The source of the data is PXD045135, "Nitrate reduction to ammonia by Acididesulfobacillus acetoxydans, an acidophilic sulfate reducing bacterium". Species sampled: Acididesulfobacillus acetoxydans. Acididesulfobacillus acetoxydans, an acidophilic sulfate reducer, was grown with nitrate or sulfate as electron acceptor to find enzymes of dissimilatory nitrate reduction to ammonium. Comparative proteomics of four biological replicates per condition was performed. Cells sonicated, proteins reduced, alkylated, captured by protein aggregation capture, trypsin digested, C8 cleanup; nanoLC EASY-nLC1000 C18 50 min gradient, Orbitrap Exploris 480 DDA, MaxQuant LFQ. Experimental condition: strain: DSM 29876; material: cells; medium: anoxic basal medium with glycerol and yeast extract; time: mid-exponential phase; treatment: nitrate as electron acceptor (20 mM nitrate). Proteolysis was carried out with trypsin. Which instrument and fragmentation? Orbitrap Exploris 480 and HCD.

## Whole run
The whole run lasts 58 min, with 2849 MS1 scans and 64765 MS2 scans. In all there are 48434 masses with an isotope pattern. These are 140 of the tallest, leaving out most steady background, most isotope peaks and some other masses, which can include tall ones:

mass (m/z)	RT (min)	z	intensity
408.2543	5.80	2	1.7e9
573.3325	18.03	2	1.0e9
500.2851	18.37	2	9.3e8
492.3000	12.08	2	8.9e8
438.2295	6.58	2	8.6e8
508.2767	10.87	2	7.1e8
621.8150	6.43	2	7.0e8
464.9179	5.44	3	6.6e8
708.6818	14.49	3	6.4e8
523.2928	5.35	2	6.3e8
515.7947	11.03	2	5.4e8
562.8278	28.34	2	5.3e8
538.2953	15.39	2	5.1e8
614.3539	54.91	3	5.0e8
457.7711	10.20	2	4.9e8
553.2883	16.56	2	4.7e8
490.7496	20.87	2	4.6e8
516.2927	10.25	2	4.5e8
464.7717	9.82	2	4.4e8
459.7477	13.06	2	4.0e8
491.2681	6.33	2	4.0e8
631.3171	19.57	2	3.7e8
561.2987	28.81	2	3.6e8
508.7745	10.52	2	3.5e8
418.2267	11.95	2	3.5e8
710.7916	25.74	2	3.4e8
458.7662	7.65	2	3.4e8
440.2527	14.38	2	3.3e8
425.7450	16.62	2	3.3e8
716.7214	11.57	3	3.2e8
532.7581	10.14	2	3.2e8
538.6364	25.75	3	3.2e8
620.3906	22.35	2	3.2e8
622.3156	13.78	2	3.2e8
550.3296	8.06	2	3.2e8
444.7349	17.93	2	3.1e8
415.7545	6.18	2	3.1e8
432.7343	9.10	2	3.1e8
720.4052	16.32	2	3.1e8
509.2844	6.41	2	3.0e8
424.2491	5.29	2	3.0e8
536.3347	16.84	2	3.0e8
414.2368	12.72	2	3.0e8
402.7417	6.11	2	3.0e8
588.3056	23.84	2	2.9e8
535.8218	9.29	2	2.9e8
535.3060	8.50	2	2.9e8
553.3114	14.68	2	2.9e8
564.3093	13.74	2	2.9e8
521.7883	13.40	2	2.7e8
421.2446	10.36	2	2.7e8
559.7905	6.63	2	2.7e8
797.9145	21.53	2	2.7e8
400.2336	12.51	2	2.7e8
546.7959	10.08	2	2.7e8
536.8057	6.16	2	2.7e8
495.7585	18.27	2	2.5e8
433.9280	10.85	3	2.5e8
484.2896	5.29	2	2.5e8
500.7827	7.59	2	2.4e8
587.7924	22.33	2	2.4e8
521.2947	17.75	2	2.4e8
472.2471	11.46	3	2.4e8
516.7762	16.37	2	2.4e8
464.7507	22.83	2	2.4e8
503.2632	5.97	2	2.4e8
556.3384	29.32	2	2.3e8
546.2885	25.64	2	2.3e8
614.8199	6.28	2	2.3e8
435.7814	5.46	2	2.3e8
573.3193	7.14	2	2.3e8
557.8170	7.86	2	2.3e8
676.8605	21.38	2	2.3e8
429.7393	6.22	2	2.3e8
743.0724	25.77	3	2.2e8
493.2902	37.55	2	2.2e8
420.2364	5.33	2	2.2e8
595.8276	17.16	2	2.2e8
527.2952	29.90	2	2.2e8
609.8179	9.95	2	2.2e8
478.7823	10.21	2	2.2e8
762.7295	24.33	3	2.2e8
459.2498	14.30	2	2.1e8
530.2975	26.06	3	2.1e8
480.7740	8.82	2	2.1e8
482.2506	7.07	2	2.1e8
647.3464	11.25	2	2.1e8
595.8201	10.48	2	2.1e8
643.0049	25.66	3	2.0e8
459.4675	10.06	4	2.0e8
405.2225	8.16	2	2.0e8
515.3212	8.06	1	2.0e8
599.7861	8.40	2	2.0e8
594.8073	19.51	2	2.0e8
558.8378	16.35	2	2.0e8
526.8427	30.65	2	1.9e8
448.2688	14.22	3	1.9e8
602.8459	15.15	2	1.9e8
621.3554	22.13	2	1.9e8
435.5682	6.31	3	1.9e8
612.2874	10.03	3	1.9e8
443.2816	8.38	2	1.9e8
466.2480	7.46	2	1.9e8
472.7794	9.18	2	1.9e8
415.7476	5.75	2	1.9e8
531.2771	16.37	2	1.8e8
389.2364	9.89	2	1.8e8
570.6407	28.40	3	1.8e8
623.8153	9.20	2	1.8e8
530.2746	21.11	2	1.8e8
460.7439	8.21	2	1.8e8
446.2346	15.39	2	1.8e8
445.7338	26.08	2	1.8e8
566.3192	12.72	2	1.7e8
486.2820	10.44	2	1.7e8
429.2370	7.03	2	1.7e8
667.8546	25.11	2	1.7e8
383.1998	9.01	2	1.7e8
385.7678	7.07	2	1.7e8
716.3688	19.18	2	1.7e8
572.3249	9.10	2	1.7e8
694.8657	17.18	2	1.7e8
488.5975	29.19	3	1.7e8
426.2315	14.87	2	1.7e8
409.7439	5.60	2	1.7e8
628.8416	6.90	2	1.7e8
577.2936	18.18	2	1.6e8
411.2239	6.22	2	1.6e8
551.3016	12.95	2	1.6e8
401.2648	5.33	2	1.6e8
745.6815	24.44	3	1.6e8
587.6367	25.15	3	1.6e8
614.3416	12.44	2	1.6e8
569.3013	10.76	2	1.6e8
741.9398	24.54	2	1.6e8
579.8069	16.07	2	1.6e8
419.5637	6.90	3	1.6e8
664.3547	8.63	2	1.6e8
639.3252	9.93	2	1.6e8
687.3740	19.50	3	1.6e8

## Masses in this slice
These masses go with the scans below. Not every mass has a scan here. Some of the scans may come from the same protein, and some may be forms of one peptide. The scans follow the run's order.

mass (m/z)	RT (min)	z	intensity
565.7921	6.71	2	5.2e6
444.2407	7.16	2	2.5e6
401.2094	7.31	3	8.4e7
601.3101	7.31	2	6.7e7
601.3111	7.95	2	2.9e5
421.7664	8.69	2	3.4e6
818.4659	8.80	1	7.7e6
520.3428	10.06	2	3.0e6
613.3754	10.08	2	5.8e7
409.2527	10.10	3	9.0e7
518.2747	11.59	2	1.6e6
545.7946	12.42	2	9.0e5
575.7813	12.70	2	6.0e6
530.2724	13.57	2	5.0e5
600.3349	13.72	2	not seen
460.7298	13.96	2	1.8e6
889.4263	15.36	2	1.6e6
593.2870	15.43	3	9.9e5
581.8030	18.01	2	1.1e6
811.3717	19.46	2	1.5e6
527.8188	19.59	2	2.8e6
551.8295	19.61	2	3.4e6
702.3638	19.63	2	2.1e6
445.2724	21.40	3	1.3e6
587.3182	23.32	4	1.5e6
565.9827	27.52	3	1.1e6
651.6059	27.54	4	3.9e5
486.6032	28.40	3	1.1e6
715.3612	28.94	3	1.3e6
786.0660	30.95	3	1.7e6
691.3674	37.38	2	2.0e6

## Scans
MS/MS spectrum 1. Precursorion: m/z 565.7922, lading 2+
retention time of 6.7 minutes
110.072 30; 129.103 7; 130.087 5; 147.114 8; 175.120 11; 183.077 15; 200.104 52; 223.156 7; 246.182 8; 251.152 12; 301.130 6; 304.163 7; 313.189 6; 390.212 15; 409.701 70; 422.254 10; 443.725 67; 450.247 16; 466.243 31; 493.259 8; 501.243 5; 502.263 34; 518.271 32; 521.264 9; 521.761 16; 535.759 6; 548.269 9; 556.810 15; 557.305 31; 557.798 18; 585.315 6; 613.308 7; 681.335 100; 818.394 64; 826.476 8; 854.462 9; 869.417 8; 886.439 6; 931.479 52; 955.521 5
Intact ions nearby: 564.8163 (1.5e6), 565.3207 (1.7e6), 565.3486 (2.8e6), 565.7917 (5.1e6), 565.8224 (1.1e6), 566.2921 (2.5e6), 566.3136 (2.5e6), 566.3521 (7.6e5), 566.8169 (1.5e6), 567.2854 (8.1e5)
Peaks accounted for:
681.335: y6
409.701: y7++
818.394: y7
200.104: b2
931.479: y8
518.271: y5
466.243: y8++
110.072: imm H
450.247: b4
521.761: y9-NH3++
183.077: b2-NH3
390.212: y4
251.152: int(LH)
175.120: y1
422.254: a4
521.264: y9-H2O++
223.156: int(LH-CO)
613.308: b5
301.130: int(HY)
313.189: b3
585.315: a5
501.243: y5-NH3
Proposed sequence: AQLHYQGTGR (0.99)
Source protein: Small ribosomal subunit protein uS9 (rpsI, A0A8S0W201)

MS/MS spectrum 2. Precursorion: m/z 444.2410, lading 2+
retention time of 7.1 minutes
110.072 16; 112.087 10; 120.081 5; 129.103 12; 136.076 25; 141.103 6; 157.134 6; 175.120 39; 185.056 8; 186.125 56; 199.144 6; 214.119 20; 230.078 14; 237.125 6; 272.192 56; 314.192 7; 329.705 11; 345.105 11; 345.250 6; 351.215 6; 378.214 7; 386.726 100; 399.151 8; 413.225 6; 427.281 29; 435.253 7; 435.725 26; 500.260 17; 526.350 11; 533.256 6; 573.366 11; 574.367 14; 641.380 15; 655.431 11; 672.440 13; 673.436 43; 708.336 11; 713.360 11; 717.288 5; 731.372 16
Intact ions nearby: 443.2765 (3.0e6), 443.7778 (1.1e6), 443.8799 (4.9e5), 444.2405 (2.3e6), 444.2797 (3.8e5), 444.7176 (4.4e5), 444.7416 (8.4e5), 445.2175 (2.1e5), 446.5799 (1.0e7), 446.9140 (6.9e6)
Peaks accounted for:
386.726: y6++
272.192: y4++
175.120: y1
427.281: y3-NH3
435.725: precursor-NH3++
641.380: y5-NH3
230.078: b2
526.350: y4-NH3
329.705: y5++
713.360: b6
345.105: b3
112.087: imm R-NH3
314.192: y2-NH3
378.214: y6-NH3++
Proposed sequence: DNDVLRR (0.90)
Source protein: Glutamate synthase large subunit-like protein (DEACI_3486, A0A8S0Y4J8)

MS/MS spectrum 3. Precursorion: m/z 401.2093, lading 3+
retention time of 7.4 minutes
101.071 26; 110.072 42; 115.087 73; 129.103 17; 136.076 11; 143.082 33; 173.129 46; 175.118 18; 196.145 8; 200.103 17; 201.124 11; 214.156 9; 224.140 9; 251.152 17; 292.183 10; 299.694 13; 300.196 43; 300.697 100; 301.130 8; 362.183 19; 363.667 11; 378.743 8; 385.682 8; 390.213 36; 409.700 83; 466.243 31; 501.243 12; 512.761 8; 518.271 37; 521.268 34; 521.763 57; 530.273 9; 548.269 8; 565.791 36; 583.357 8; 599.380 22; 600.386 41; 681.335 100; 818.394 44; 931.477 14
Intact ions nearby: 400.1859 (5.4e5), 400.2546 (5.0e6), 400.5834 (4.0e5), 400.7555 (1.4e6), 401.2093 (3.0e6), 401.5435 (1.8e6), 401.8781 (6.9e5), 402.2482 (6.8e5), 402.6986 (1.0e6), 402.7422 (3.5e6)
Relative to scan 1, the neutral mass is about 71.04 Da heavier. The peaks in common include scan 1's y1, y4, y5, y6, y7, y7++, y8 and y8++.
Peaks accounted for:
681.335: y6
409.700: y7++
115.087: a2
521.763: y9-NH3++
818.394: y7
110.072: imm H
518.271: y5
565.791: y10++
390.213: y4
521.268: y9-H2O++
143.082: b2
466.243: y8++
101.071: imm Q
175.118: y1
200.103: int(AQ)
251.152: int(LH)
931.477: y8
501.243: y5-NH3
136.076: imm Y
530.273: y9++
301.130: int(HY)
Proposed sequence: AAQLHYQGTGR (0.99)
Source protein: Small ribosomal subunit protein uS9 (rpsI, A0A8S0W201)

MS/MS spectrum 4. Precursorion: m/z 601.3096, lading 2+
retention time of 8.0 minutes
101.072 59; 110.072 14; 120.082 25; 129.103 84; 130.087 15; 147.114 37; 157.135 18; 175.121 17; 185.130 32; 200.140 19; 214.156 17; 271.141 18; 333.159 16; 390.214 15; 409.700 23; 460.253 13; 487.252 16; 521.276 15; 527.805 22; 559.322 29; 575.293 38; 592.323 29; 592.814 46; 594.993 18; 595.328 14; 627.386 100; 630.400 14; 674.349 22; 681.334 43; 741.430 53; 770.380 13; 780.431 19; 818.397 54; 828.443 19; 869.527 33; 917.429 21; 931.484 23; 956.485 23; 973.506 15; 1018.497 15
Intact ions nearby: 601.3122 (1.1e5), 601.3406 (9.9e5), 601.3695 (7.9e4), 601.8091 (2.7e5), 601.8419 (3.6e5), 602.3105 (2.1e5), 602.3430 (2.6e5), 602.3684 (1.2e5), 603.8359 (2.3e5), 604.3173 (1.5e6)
The same neutral mass as scan 3, at another charge. The peaks in common include that scan's y1, y4, y6, y7, y7++ and y8.
Peaks accounted for:
101.072: imm Q
818.397: y7
681.334: y6
409.700: y7++
931.484: y8
271.141: b3
175.121: y1
390.214: y4
521.276: b5
110.072: imm H
Proposed sequence: AAQLHYQGTGR (0.99)
Source protein: Small ribosomal subunit protein uS9 (rpsI, A0A8S0W201)
Looks chimeric with: FGQKNPGVQVK, 2+, precursor 601.34. Ions: y1 147.114, b3 333.159, b5 575.293, y6 627.386, y7 741.430, b8 828.443, y8 869.527

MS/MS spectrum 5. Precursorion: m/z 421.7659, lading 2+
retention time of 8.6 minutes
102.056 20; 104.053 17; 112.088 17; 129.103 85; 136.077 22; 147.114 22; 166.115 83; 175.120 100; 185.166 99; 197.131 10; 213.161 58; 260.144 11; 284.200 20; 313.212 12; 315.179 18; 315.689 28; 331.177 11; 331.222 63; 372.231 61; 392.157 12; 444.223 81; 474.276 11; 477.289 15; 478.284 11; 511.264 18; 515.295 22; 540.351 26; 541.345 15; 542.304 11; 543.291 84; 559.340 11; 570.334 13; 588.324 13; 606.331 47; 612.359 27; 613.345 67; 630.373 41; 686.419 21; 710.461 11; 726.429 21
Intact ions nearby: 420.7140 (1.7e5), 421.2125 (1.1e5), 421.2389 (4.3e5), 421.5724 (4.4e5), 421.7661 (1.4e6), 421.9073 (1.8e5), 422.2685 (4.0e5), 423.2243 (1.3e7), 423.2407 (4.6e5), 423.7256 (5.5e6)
Peaks accounted for:
175.120: y1
185.166: a2
613.345: y5-NH3
331.222: y2
372.231: y6++
213.161: b2
630.373: y5
315.689: y5++
612.359: y5-H2O
726.429: y6-NH3
284.200: b3
112.088: imm R-NH3
313.212: y2-H2O
542.304: y4-NH3
559.340: y4
Proposed sequence: VLAIDRR (0.99)
Source protein: DNA binding domain, excisionase (DEACI_0085, A0A8S0VVH0)

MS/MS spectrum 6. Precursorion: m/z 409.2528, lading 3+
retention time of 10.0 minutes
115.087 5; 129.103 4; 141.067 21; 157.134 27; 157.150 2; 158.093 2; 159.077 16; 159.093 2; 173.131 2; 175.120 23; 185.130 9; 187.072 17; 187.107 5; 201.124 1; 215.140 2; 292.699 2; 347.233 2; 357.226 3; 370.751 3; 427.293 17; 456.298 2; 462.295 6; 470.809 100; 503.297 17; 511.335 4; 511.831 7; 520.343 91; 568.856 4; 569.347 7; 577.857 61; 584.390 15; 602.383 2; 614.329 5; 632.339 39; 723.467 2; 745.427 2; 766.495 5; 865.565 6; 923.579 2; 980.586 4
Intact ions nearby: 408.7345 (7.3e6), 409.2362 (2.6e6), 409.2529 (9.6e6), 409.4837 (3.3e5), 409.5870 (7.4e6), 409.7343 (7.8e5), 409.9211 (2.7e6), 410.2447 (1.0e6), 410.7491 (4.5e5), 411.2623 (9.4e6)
Peaks accounted for:
470.809: y8++
520.343: y9++
577.857: y10++
157.134: int(AL-CO)
175.120: y1
427.293: y7++
187.072: b2
159.077: a2
584.390: y5
185.130: int(AL)
569.347: y10-NH3++
511.831: y9-NH3++
462.295: y8-NH3++
187.107: int(VS)
568.856: y10-H2O++
511.335: y9-H2O++
357.226: int(SLR)
370.751: y6++
923.579: y8-NH3
292.699: y5++
173.131: int(SL-CO)
456.298: int(VSLR)
158.093: y1-NH3
347.233: y9+++
723.467: y6-NH3
201.124: int(SL)
Proposed sequence: ADVSLRPALKR (0.99)
Source protein: Small ribosomal subunit protein uS9 (rpsI, A0A8S0W201)

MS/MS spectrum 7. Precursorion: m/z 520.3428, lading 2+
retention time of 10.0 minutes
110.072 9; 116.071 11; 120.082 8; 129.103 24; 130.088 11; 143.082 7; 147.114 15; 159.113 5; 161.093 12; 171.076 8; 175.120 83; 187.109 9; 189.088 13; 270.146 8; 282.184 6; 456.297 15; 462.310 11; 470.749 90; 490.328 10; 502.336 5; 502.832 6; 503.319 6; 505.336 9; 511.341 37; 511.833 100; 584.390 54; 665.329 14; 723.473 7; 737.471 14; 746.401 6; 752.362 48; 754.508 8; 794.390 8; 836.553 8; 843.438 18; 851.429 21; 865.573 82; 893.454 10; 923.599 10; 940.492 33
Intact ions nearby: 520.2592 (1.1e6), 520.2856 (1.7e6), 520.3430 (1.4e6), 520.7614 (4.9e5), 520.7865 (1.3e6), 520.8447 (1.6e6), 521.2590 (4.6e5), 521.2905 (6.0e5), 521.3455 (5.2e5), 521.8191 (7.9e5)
Peaks accounted for:
511.833: precursor-NH3++
175.120: y1
865.573: b8
584.390: y5
511.341: precursor-H2O++
456.297: b4
737.471: b7
187.109: b2
836.553: y7-NH3
723.473: y6-NH3
282.184: b3-H2O
159.113: a2
Proposed sequence: VSLRPALKR (0.95)
Source protein: Small ribosomal subunit protein uS9 (rpsI, A0A8S0W201)

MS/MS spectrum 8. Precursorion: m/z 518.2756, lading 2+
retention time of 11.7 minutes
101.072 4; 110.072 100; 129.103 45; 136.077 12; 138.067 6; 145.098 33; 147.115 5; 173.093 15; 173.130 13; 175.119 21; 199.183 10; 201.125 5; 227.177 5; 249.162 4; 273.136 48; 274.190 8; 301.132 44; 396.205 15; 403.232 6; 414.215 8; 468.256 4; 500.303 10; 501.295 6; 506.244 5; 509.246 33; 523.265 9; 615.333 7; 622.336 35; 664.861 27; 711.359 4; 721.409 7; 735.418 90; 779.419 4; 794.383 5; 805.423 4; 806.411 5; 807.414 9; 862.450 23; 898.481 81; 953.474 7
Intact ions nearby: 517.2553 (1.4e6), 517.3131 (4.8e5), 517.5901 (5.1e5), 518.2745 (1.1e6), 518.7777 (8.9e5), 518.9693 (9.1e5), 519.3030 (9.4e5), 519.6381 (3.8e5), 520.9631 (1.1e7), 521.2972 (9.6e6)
Peaks accounted for:
110.072: imm H
735.418: y6
898.481: y7
273.136: a2
301.132: b2
622.336: y5
175.119: y1
396.205: b3-H2O
136.077: imm Y
523.265: y4
414.215: b3
506.244: y4-NH3
101.072: imm Q
Proposed sequence: HYIVQYGR (0.99)
Source protein: Glutamate synthase large subunit-like protein (DEACI_3486, A0A8S0Y4J8)

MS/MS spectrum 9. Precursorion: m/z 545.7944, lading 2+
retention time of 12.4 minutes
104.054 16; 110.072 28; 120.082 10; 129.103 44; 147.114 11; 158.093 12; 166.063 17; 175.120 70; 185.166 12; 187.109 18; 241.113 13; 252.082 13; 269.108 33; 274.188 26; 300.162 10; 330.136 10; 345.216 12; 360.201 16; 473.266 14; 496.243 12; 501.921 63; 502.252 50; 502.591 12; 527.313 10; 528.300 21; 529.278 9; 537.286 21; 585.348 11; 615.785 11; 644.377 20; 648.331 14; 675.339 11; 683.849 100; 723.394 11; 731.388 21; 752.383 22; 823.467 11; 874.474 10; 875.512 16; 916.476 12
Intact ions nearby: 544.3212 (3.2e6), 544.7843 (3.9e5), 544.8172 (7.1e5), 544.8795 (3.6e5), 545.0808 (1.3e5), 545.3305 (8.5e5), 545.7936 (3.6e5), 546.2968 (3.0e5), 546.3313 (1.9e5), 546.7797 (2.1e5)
Peaks accounted for:
175.120: y1
731.388: b7
537.286: precursor-NH3++
360.201: y3
916.476: b9
158.093: y1-NH3
120.082: imm F
Proposed sequence: AGAFRLDANR (0.60)
Source protein: Flagella basal body rod protein (DEACI_0211, A0A8S0X6Z6), if the peptide is right

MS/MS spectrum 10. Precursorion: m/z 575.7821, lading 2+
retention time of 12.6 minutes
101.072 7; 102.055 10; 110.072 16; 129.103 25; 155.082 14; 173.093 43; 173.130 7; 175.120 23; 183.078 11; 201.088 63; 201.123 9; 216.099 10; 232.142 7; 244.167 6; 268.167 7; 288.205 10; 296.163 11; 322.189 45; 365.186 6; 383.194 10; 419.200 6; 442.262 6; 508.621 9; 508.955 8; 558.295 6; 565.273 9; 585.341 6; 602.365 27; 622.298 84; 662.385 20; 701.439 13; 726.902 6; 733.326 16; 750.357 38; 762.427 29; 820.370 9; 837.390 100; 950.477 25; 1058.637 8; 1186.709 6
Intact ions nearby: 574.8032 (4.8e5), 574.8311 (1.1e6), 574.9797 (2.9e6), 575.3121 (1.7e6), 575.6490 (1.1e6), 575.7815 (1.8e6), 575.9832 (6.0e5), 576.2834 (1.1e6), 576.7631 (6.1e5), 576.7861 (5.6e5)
Peaks accounted for:
837.390: y7
622.298: y5
201.088: b2
322.189: y2
173.093: a2
750.357: y6
950.477: y8
175.120: y1
733.326: y6-NH3
183.078: b2-H2O
296.163: b3-H2O
102.055: a1
383.194: b4-H2O
216.099: int(SQ)
201.123: int(LS)
820.370: y7-NH3
565.273: y4
101.072: imm Q
173.130: int(LS-CO)
419.200: y7++
Proposed sequence: EALSQGQDFR (0.99)
Source protein: UDP-N-acetylenolpyruvoylglucosamine reductase (murB, A0A8S0XCW5)

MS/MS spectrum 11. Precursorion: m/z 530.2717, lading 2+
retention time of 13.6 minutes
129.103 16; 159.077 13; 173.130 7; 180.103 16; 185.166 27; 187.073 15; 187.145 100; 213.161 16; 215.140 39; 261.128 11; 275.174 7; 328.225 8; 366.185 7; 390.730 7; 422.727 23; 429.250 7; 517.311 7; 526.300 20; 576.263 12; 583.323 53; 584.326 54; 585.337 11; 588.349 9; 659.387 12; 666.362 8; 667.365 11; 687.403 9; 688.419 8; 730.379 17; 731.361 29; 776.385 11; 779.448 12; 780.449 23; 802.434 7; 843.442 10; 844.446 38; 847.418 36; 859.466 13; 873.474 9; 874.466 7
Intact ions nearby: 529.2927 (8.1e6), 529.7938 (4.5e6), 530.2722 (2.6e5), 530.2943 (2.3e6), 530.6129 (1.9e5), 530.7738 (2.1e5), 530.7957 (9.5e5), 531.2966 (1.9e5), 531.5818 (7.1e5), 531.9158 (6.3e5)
Peaks accounted for:
129.103: y1-H2O
187.073: b2
159.077: a2
873.474: y9
687.403: y7
802.434: y8
Proposed sequence: GEADAGLGIEK (0.90)
Source protein: DNA binding domain, excisionase (DEACI_0085, A0A8S0VVH0)
Looks chimeric with: TILM[Oxidation]GPPGAGK, 2+, precursor 529.29. Ions: b2 215.140, y3 275.174, b3 328.225, y6 526.300, y7 583.323, y9 843.442

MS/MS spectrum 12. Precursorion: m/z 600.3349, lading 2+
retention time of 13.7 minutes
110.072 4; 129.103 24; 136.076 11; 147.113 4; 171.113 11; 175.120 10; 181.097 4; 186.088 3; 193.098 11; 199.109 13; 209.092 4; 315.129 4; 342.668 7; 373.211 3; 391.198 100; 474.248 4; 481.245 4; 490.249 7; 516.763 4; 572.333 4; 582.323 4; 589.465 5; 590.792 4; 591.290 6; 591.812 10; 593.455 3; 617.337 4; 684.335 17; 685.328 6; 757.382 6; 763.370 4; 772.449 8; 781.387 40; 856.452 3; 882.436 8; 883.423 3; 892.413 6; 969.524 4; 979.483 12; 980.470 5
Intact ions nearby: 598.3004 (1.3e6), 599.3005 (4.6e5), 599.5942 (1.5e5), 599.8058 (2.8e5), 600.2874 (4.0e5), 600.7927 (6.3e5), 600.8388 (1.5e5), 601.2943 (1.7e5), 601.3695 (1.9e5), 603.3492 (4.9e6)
Peaks accounted for:
175.120: y1
591.812: precursor-NH3++
772.449: y7
474.248: y4
315.129: b3
186.088: b2
Proposed sequence: ANELGLKPMAR (0.90)
Source protein: Acetyl-CoA acetyltransferase (DEACI_1601, A0A8S0X4V4)

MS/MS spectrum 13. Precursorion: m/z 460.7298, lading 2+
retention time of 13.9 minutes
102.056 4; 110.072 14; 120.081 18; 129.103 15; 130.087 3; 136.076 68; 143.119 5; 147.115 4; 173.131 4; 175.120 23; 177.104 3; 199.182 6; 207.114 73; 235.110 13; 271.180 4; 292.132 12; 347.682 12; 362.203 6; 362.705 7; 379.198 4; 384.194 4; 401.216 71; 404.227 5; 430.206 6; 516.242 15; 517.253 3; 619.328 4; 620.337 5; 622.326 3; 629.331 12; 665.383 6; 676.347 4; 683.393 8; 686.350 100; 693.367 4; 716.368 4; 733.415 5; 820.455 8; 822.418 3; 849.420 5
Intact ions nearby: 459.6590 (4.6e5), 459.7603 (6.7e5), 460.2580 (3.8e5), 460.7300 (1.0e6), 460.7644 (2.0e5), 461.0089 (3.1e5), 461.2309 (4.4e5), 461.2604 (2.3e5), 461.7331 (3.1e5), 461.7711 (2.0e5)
Peaks accounted for:
686.350: y6
207.114: a2
401.216: y3
136.076: imm Y
175.120: y1
516.242: y4
235.110: b2
292.132: b3
629.331: y5
849.420: y7
102.056: imm E
384.194: y3-NH3
Proposed sequence: AYGLDPER (0.99)
Source protein: Acyl-ACP thioesterase (DEACI_1555, A0A8S0WG58)

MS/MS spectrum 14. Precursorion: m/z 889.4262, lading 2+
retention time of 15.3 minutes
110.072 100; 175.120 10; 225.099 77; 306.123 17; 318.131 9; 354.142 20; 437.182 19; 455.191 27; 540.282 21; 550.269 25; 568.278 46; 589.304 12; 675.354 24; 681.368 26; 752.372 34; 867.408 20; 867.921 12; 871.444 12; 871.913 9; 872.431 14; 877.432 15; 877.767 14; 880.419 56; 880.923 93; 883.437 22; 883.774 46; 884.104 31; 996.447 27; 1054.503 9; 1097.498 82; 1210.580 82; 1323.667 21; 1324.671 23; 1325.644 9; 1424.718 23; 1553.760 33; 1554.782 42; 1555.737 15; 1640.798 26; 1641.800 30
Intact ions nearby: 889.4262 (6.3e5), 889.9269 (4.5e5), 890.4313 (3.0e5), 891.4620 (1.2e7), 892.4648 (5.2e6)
Peaks accounted for:
110.072: imm H
880.923: precursor-NH3++
1097.498: y9
1210.580: y10
225.099: b2
880.419: precursor-H2O++
568.278: b5
752.372: y6
1553.760: y13
1641.800: y14 M+1
455.191: b4
996.447: y8
1640.798: y14
681.368: b6
550.269: b5-H2O
1424.718: y12
1324.671: y11 M+1
540.282: a5
1323.667: y11
867.408: y7
354.142: b3
437.182: b4-H2O
589.304: y5
175.120: y1
318.131: int(SET)
Proposed sequence: HSETIITEDYSQAQR (0.99)
Source protein: Gamma-glutamyl phosphate reductase (proA, A0A8S0WG84)

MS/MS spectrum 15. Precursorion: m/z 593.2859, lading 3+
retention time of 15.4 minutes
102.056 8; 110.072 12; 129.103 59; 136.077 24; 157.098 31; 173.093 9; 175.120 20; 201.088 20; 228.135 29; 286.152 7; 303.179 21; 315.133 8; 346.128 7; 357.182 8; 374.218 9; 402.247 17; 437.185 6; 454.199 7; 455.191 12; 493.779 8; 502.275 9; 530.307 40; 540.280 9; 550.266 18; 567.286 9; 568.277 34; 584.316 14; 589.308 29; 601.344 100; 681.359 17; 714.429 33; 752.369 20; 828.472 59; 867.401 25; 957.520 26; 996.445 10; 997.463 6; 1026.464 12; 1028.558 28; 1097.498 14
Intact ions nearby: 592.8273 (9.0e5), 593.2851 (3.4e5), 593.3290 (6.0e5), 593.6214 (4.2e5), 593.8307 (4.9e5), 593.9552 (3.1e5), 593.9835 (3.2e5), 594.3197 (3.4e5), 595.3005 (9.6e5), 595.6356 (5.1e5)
Same neutral mass as scan 14, in a different charge state and at about the same time. The peaks in common include scan 14's b5, b6, y1, y5, y6, y7, y8 and y9.
Peaks accounted for:
568.277: b5
589.308: y5
867.401: y7
136.077: imm Y
303.179: y2
175.120: y1
752.369: y6
550.266: b5-H2O
681.359: b6
1097.498: y9
455.191: b4
110.072: imm H
996.445: y8
502.275: y4
374.218: y3
540.280: a5
102.056: imm E
346.128: int(TED)
286.152: y2-NH3
437.185: b4-H2O
Proposed sequence: HSETIITEDYSQAQR (0.99)
Source protein: Gamma-glutamyl phosphate reductase (proA, A0A8S0WG84)
Looks chimeric with: GVAENLAQVQR, 2+, precursor 592.83. Ions: b2 157.098, b3 228.135, y3 402.247, y4 530.307, y5 601.344, y6 714.429, y7 828.472, y8 957.520, y9 1028.558

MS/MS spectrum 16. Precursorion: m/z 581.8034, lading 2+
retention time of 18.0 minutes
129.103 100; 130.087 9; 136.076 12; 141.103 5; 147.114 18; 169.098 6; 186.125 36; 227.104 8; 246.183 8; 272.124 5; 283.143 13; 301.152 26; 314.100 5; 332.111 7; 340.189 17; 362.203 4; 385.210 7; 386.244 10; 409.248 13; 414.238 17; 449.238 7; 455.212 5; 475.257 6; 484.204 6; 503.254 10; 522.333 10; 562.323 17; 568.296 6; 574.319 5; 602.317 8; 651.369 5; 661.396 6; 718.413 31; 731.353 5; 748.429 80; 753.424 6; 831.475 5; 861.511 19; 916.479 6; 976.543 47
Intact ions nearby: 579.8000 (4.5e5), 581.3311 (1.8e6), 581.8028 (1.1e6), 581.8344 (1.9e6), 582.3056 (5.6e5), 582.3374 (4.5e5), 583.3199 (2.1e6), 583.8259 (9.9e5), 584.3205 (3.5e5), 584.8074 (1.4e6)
Peaks accounted for:
129.103: y1-H2O
718.413: y8
147.114: y1
562.323: y6
130.087: y1-NH3
449.238: y5
332.111: b3
661.396: y7
484.204: b5-H2O
314.100: b3-H2O
362.203: y4
Proposed sequence: ESDLGVLSSGAK (0.99)
Source protein: Molybdopterin oxidoreductase (DEACI_1719, A0A8S0Y3Z7)
Looks chimeric with: GKDLPELYVK, 2+, precursor 581.33. Ions: b2 186.125, y2 246.183, b3 301.152, y3 409.248, b4 414.238, y4 522.333, y6 748.429, b7 753.424, y7 861.511, b8 916.479, y8 976.543

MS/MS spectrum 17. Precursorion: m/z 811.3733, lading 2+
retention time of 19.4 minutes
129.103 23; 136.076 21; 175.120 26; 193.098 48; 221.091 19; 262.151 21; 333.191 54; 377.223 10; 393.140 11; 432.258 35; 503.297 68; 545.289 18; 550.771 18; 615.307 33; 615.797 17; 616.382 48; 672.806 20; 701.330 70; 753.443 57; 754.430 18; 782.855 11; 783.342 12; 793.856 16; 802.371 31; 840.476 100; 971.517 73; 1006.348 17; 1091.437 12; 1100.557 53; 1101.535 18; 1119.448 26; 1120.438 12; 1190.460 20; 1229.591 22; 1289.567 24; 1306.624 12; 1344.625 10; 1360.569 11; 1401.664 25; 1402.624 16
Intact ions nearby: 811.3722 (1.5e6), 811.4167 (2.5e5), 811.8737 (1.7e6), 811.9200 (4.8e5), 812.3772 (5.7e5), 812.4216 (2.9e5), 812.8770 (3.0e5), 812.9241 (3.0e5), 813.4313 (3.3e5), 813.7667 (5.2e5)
Peaks accounted for:
840.476: y8
971.517: y9
701.330: y13++
503.297: y5
753.443: y7
333.191: y3
1100.557: y10
616.382: y6
193.098: a2
432.258: y4
615.307: y11++
802.371: precursor-H2O++
1119.448: b10
175.120: y1
1401.664: y13
1289.567: b12
1229.591: y11
262.151: y2
136.076: imm Y
672.806: y12++
1190.460: b11
221.091: b2
550.771: y10++
1006.348: b9
393.140: b4
782.855: y14++
1360.569: b13
377.223: y7++
1344.625: y12
Proposed sequence: GYGDEEMSHLAVASR (0.99)
Source protein: DNA binding domain, excisionase (DEACI_0085, A0A8S0VVH0)

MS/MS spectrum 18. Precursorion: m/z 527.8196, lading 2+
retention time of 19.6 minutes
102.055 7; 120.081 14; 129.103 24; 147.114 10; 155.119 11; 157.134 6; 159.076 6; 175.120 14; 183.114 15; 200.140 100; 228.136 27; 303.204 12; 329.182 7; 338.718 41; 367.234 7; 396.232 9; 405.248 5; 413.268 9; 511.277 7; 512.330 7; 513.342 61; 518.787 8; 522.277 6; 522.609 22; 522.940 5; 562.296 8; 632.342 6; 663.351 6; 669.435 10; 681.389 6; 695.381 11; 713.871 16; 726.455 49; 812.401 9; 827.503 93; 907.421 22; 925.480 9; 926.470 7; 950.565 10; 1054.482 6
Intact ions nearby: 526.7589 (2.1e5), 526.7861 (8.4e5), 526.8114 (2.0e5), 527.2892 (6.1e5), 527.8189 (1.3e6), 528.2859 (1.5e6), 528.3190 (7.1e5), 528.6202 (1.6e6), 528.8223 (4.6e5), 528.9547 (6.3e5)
Peaks accounted for:
200.140: a2
827.503: y9
513.342: y5
726.455: y8
228.136: b2
129.103: y1-H2O
303.204: y3
669.435: y7
147.114: y1
367.234: int(GVPI)
329.182: b3
159.076: int(TG)
405.248: y9-H2O++
Proposed sequence: NLTGGVPIGVK (0.99)
Source protein: Glutamate synthase large subunit-like protein (DEACI_3486, A0A8S0Y4J8)

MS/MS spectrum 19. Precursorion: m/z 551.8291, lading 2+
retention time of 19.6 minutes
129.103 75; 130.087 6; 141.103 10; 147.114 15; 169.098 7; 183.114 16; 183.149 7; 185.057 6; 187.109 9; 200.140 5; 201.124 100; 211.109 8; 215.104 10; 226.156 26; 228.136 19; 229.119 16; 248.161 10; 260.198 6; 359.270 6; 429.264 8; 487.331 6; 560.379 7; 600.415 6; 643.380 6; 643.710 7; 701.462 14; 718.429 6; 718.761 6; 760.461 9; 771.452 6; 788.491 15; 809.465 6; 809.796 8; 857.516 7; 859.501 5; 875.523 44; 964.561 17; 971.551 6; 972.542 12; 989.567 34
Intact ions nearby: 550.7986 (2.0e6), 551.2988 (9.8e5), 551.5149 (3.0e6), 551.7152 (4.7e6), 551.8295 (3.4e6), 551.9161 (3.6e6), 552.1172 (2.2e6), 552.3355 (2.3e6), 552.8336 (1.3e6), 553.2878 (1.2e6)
Peaks accounted for:
129.103: y1-H2O
875.523: y8
989.567: y9
228.136: b2
788.491: y7
147.114: y1
701.462: y6
972.542: y9-NH3
211.109: b2-NH3
429.264: y8-H2O++
857.516: y8-H2O
130.087: y1-NH3
487.331: y4
600.415: y5
359.270: y3
260.198: y2
971.551: y9-H2O
200.140: a2
Proposed sequence: INSSTLQVLK (0.99)
Source protein: Toxin-antitoxin system protein (DEACI_1883, A0A8S0X503)

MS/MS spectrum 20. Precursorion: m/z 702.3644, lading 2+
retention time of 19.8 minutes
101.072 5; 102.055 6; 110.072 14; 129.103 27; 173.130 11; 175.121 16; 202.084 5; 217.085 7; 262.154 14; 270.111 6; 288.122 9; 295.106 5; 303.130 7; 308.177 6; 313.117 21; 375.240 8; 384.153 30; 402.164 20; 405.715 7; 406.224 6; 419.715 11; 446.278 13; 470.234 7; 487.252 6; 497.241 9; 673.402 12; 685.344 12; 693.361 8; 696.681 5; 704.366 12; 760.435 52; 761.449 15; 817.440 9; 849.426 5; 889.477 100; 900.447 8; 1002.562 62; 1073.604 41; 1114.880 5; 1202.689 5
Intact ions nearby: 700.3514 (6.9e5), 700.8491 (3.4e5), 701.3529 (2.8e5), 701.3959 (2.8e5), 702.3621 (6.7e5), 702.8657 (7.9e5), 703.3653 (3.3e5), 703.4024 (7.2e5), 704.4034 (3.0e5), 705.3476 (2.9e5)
Peaks accounted for:
889.477: y8
1002.562: y9
760.435: y7
1073.604: y10
384.153: b5-H2O
313.117: b4-H2O
402.164: b5
175.121: y1
262.154: y2
446.278: y4
673.402: y6
497.241: b6-H2O
288.122: int(SEA)
693.361: precursor-H2O++
375.240: y3
217.085: int(SE)
270.111: int(SEA-H2O)
102.055: imm E
202.084: b3
Proposed sequence: GGSEAIESNIALSR (0.99)
Source protein: Gamma-glutamyl phosphate reductase (proA, A0A8S0WG84)

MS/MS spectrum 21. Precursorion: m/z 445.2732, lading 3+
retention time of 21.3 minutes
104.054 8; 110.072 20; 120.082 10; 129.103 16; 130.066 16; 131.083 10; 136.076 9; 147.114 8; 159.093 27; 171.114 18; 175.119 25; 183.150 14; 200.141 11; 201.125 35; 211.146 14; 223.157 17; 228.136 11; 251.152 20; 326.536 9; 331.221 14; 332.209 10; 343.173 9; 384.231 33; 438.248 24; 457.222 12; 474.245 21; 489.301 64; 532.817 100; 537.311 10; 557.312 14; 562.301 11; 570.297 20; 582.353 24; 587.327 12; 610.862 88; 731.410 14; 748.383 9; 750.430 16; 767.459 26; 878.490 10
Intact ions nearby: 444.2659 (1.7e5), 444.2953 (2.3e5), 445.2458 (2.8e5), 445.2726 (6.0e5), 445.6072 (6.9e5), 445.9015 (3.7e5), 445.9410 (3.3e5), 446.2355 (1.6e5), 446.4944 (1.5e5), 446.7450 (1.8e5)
Peaks accounted for:
532.817: y9++
610.862: y11++
489.301: y8++
384.231: y6++
767.459: y6
175.119: y1
582.353: y10++
171.114: b2
750.430: y6-NH3
331.221: y2
557.312: y4
183.150: int(PL-CO)
211.146: int(PL)
Proposed sequence: LGVSPLPIPERR (0.99)
Source protein: Molybdopterin oxidoreductase (DEACI_1719, A0A8S0Y3Z7)

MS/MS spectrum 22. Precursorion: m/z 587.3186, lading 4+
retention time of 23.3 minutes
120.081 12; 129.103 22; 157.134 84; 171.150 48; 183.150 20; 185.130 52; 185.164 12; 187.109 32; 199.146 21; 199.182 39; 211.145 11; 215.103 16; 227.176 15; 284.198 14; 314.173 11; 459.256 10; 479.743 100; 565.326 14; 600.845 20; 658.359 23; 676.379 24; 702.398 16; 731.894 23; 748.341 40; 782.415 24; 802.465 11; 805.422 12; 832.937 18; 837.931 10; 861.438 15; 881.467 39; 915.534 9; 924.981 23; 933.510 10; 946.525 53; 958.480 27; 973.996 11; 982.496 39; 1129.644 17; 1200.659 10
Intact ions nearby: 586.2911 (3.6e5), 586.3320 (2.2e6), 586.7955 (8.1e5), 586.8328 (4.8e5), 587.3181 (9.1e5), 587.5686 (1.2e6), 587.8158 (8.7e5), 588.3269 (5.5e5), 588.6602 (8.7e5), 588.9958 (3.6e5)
Peaks accounted for: -
Proposed sequence: none found

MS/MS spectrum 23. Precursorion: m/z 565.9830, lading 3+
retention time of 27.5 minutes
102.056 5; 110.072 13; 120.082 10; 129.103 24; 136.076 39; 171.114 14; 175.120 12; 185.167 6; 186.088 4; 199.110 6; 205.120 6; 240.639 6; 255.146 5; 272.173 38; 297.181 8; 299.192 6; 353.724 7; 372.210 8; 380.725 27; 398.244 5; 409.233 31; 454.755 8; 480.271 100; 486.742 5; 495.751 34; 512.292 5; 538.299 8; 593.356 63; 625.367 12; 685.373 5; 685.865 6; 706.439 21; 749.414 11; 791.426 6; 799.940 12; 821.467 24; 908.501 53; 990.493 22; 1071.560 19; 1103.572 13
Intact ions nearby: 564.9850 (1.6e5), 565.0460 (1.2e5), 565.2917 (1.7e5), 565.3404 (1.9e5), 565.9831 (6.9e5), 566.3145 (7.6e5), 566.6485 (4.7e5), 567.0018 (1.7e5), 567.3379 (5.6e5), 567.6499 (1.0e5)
Peaks accounted for: -
Proposed sequence: none found

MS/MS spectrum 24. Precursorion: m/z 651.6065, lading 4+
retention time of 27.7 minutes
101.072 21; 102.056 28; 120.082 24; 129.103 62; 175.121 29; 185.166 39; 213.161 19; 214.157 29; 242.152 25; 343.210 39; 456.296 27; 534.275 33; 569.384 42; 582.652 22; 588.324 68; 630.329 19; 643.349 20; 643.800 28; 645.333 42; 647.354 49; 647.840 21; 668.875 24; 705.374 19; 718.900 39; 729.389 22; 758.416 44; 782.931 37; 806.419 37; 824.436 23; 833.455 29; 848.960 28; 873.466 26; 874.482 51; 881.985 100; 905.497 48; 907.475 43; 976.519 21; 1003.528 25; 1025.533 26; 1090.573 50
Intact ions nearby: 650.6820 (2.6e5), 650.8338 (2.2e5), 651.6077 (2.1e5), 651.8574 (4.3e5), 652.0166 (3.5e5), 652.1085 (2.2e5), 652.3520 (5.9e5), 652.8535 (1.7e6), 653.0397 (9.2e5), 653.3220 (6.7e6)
Peaks accounted for:
881.985: y15++
588.324: y15+++
647.354: precursor-NH3++++
718.900: y12++
782.931: y13++
175.121: y1
214.157: a2
833.455: y14++
102.056: imm E
1025.533: y18++
873.466: y15-NH3++
242.152: b2
101.072: a1
Proposed sequence: QIALQTGEPTQTTLDKAIEAYRR (0.90)
Source protein: Toxin-antitoxin system protein (DEACI_1883, A0A8S0X503)

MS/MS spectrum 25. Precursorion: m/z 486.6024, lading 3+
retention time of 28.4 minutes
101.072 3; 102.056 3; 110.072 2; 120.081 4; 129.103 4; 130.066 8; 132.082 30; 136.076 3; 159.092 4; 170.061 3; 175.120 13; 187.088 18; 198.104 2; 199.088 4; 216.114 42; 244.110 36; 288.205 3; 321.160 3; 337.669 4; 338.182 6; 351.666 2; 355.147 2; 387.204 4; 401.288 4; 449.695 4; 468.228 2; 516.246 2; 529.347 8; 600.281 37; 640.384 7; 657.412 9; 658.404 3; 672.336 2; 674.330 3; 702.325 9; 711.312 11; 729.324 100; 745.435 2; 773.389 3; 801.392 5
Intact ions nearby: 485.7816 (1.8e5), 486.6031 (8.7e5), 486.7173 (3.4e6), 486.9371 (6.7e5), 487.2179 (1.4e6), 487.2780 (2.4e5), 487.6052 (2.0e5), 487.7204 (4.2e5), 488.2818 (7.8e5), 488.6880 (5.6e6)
Peaks accounted for:
175.120: y1
702.325: b5
657.412: y5
529.347: y4
640.384: y5-NH3
801.392: b6
159.092: imm W
401.288: y3
387.204: b3
101.072: imm Q
288.205: y2
674.330: a5
102.056: imm E
516.246: b4
351.666: b5++
Proposed sequence: TEREWVQQLLR (0.99)
Source protein: Gamma-glutamyl phosphate reductase (proA, A0A8S0WG84)

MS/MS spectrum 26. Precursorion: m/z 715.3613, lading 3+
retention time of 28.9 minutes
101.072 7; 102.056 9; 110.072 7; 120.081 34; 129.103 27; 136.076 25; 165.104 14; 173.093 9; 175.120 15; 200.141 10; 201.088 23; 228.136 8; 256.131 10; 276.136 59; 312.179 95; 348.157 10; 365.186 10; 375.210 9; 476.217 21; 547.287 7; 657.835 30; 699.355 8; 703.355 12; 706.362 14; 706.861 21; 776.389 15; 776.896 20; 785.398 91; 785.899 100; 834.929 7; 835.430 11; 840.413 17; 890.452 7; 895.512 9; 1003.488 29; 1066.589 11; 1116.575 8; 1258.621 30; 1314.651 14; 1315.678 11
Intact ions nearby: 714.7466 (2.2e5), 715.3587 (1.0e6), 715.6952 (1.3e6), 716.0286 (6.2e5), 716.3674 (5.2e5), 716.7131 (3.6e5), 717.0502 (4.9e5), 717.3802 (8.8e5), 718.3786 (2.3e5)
Peaks accounted for:
785.899: y13++ M+1
312.179: y2
785.398: y13++
276.136: int(FQ)
120.081: imm F
657.835: y10++
1003.488: y7
136.076: imm Y
201.088: b2
476.217: b4
776.896: y13-NH3++
840.413: y6
175.120: y1
776.389: y13-H2O++
1314.651: y10
703.355: y5
835.430: y14++ M+1
200.141: int(QV-CO)
256.131: int(PGT)
348.157: b3
173.093: a2
102.056: imm E
1116.575: y8
228.136: int(QV)
699.355: y11-H2O++
101.072: imm Q
890.452: y15-NH3++
834.929: y14++
110.072: imm H
Proposed sequence: AEFQVPGTPTLYHYIDHR (0.99)
Source protein: Thioredoxin (DEACI_1614, A0A8S0WXH1)

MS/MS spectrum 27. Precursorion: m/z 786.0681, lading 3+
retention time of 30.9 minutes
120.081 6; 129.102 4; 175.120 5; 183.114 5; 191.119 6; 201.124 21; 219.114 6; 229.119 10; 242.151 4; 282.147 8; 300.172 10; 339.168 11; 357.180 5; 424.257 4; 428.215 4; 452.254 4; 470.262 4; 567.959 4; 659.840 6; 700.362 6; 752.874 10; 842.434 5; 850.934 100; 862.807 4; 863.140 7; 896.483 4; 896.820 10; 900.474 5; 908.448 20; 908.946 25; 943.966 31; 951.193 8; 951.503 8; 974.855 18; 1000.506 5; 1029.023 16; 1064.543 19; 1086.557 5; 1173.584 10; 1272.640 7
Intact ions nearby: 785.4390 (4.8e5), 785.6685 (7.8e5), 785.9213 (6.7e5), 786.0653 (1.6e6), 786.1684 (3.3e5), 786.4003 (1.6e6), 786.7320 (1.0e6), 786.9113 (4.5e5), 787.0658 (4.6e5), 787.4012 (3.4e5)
Peaks accounted for:
850.934: y15++
943.966: y17++
908.946: y16++ M+1
201.124: a2
908.448: y16++
1064.543: y20++
1029.023: y19++
339.168: b4-H2O
752.874: y13++
229.119: b2
282.147: b3-H2O
120.081: imm F
659.840: y11++
1000.506: y18++
357.180: b4
175.120: y1
242.151: int(AGL)
452.254: b5-H2O
470.262: b5
Proposed sequence: EVAGLADPVGEGEFWSRPNGLR (0.90)
Source protein: Gamma-glutamyl phosphate reductase (proA, A0A8S0WG84)

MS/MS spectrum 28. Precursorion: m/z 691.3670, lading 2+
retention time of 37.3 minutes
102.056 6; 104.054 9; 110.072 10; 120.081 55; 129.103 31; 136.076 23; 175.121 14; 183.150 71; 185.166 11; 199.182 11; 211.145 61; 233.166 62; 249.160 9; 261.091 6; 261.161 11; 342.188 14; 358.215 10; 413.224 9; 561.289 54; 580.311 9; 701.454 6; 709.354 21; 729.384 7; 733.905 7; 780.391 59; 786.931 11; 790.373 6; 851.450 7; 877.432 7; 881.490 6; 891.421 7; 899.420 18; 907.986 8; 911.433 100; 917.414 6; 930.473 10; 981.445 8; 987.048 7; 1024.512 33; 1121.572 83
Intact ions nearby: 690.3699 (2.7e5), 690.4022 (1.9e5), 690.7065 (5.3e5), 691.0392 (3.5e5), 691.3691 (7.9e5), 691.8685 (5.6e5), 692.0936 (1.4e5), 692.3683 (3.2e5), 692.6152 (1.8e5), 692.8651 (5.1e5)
Peaks accounted for:
911.433: y7
1121.572: y9
183.150: int(LP-CO)
233.166: a2
211.145: int(LP)
780.391: y6
120.081: imm F
561.289: y9++
1024.512: y8
136.076: imm Y
709.354: y5
175.121: y1
342.188: int(PLM)
261.161: b2
358.215: b3
413.224: int(PLMA)
580.311: y4
104.054: imm M
102.056: imm E
Proposed sequence: FLPLMAEELYR (0.99)
Source protein: Gamma-glutamyl phosphate reductase (proA, A0A8S0WG84)

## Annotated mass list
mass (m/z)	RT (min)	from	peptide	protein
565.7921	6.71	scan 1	AQLHYQGTGR	rpsI
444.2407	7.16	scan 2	DNDVLRR	Glutamate synthase large subunit-like protein (A0A8S0Y4J8)
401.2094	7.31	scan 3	AAQLHYQGTGR	rpsI
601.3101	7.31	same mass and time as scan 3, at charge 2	AAQLHYQGTGR	rpsI
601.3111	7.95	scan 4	AAQLHYQGTGR	rpsI
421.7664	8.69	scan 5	VLAIDRR	DNA binding domain, excisionase (A0A8S0VVH0)
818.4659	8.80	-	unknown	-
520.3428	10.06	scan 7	VSLRPALKR	rpsI
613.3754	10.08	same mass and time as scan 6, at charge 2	ADVSLRPALKR	rpsI
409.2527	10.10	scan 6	ADVSLRPALKR	rpsI
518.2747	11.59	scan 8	HYIVQYGR	Glutamate synthase large subunit-like protein (A0A8S0Y4J8)
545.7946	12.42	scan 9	AGAFRLDANR (uncertain)	Flagella basal body rod protein (A0A8S0X6Z6), if the peptide is right
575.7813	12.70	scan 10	EALSQGQDFR	murB
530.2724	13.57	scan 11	GEADAGLGIEK	DNA binding domain, excisionase (A0A8S0VVH0)
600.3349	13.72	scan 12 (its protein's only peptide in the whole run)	ANELGLKPMAR	Acetyl-CoA acetyltransferase (A0A8S0X4V4) (rests on one peptide)
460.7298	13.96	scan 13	AYGLDPER	Acyl-ACP thioesterase (A0A8S0WG58)
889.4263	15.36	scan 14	HSETIITEDYSQAQR	proA
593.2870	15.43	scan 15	HSETIITEDYSQAQR	proA
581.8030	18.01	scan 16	ESDLGVLSSGAK	Molybdopterin oxidoreductase (A0A8S0Y3Z7)
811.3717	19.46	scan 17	GYGDEEMSHLAVASR	DNA binding domain, excisionase (A0A8S0VVH0)
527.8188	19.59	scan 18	NLTGGVPIGVK	Glutamate synthase large subunit-like protein (A0A8S0Y4J8)
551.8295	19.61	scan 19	INSSTLQVLK	Toxin-antitoxin system protein (A0A8S0X503)
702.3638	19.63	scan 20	GGSEAIESNIALSR	proA
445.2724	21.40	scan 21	LGVSPLPIPERR	Molybdopterin oxidoreductase (A0A8S0Y3Z7)
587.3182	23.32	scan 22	unknown	-
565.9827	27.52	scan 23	unknown	-
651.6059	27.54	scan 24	QIALQTGEPTQTTLDKAIEAYRR	Toxin-antitoxin system protein (A0A8S0X503)
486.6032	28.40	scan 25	TEREWVQQLLR	proA
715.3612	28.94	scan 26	AEFQVPGTPTLYHYIDHR	Thioredoxin (A0A8S0WXH1)
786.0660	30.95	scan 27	EVAGLADPVGEGEFWSRPNGLR	proA
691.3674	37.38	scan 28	FLPLMAEELYR	proA

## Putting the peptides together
- Scans 1, 3, 4, 6 and 7: 4 peptides of Small ribosomal subunit protein uS9 (rpsI, A0A8S0W201). These scans cover residues 2-12 and 91-101 of its 131 residues.
- Scans 2, 8 and 18: 3 peptides of Glutamate synthase large subunit-like protein (DEACI_3486, A0A8S0Y4J8). These scans cover residues 5-11, 182-189 and 266-276 of its 466 residues.
- Scans 5, 11 and 17: 3 peptides of DNA binding domain, excisionase (DEACI_0085, A0A8S0VVH0). These scans cover residues 211-217, 221-235 and 239-249 of its 315 residues.
- Scans 14, 15, 20, 25, 27 and 28: 5 peptides of Gamma-glutamyl phosphate reductase (proA, A0A8S0WG84). These scans cover residues 86-107, 147-160, 182-192, 272-282 and 339-353 of its 415 residues.
- Scans 16 and 21: 2 peptides of Molybdopterin oxidoreductase (DEACI_1719, A0A8S0Y3Z7). These scans cover residues 550-561 and 663-674 of its 692 residues.
- Scans 19 and 24: 2 peptides of Toxin-antitoxin system protein (DEACI_1883, A0A8S0X503). These scans cover residues 7-39 of its 83 residues.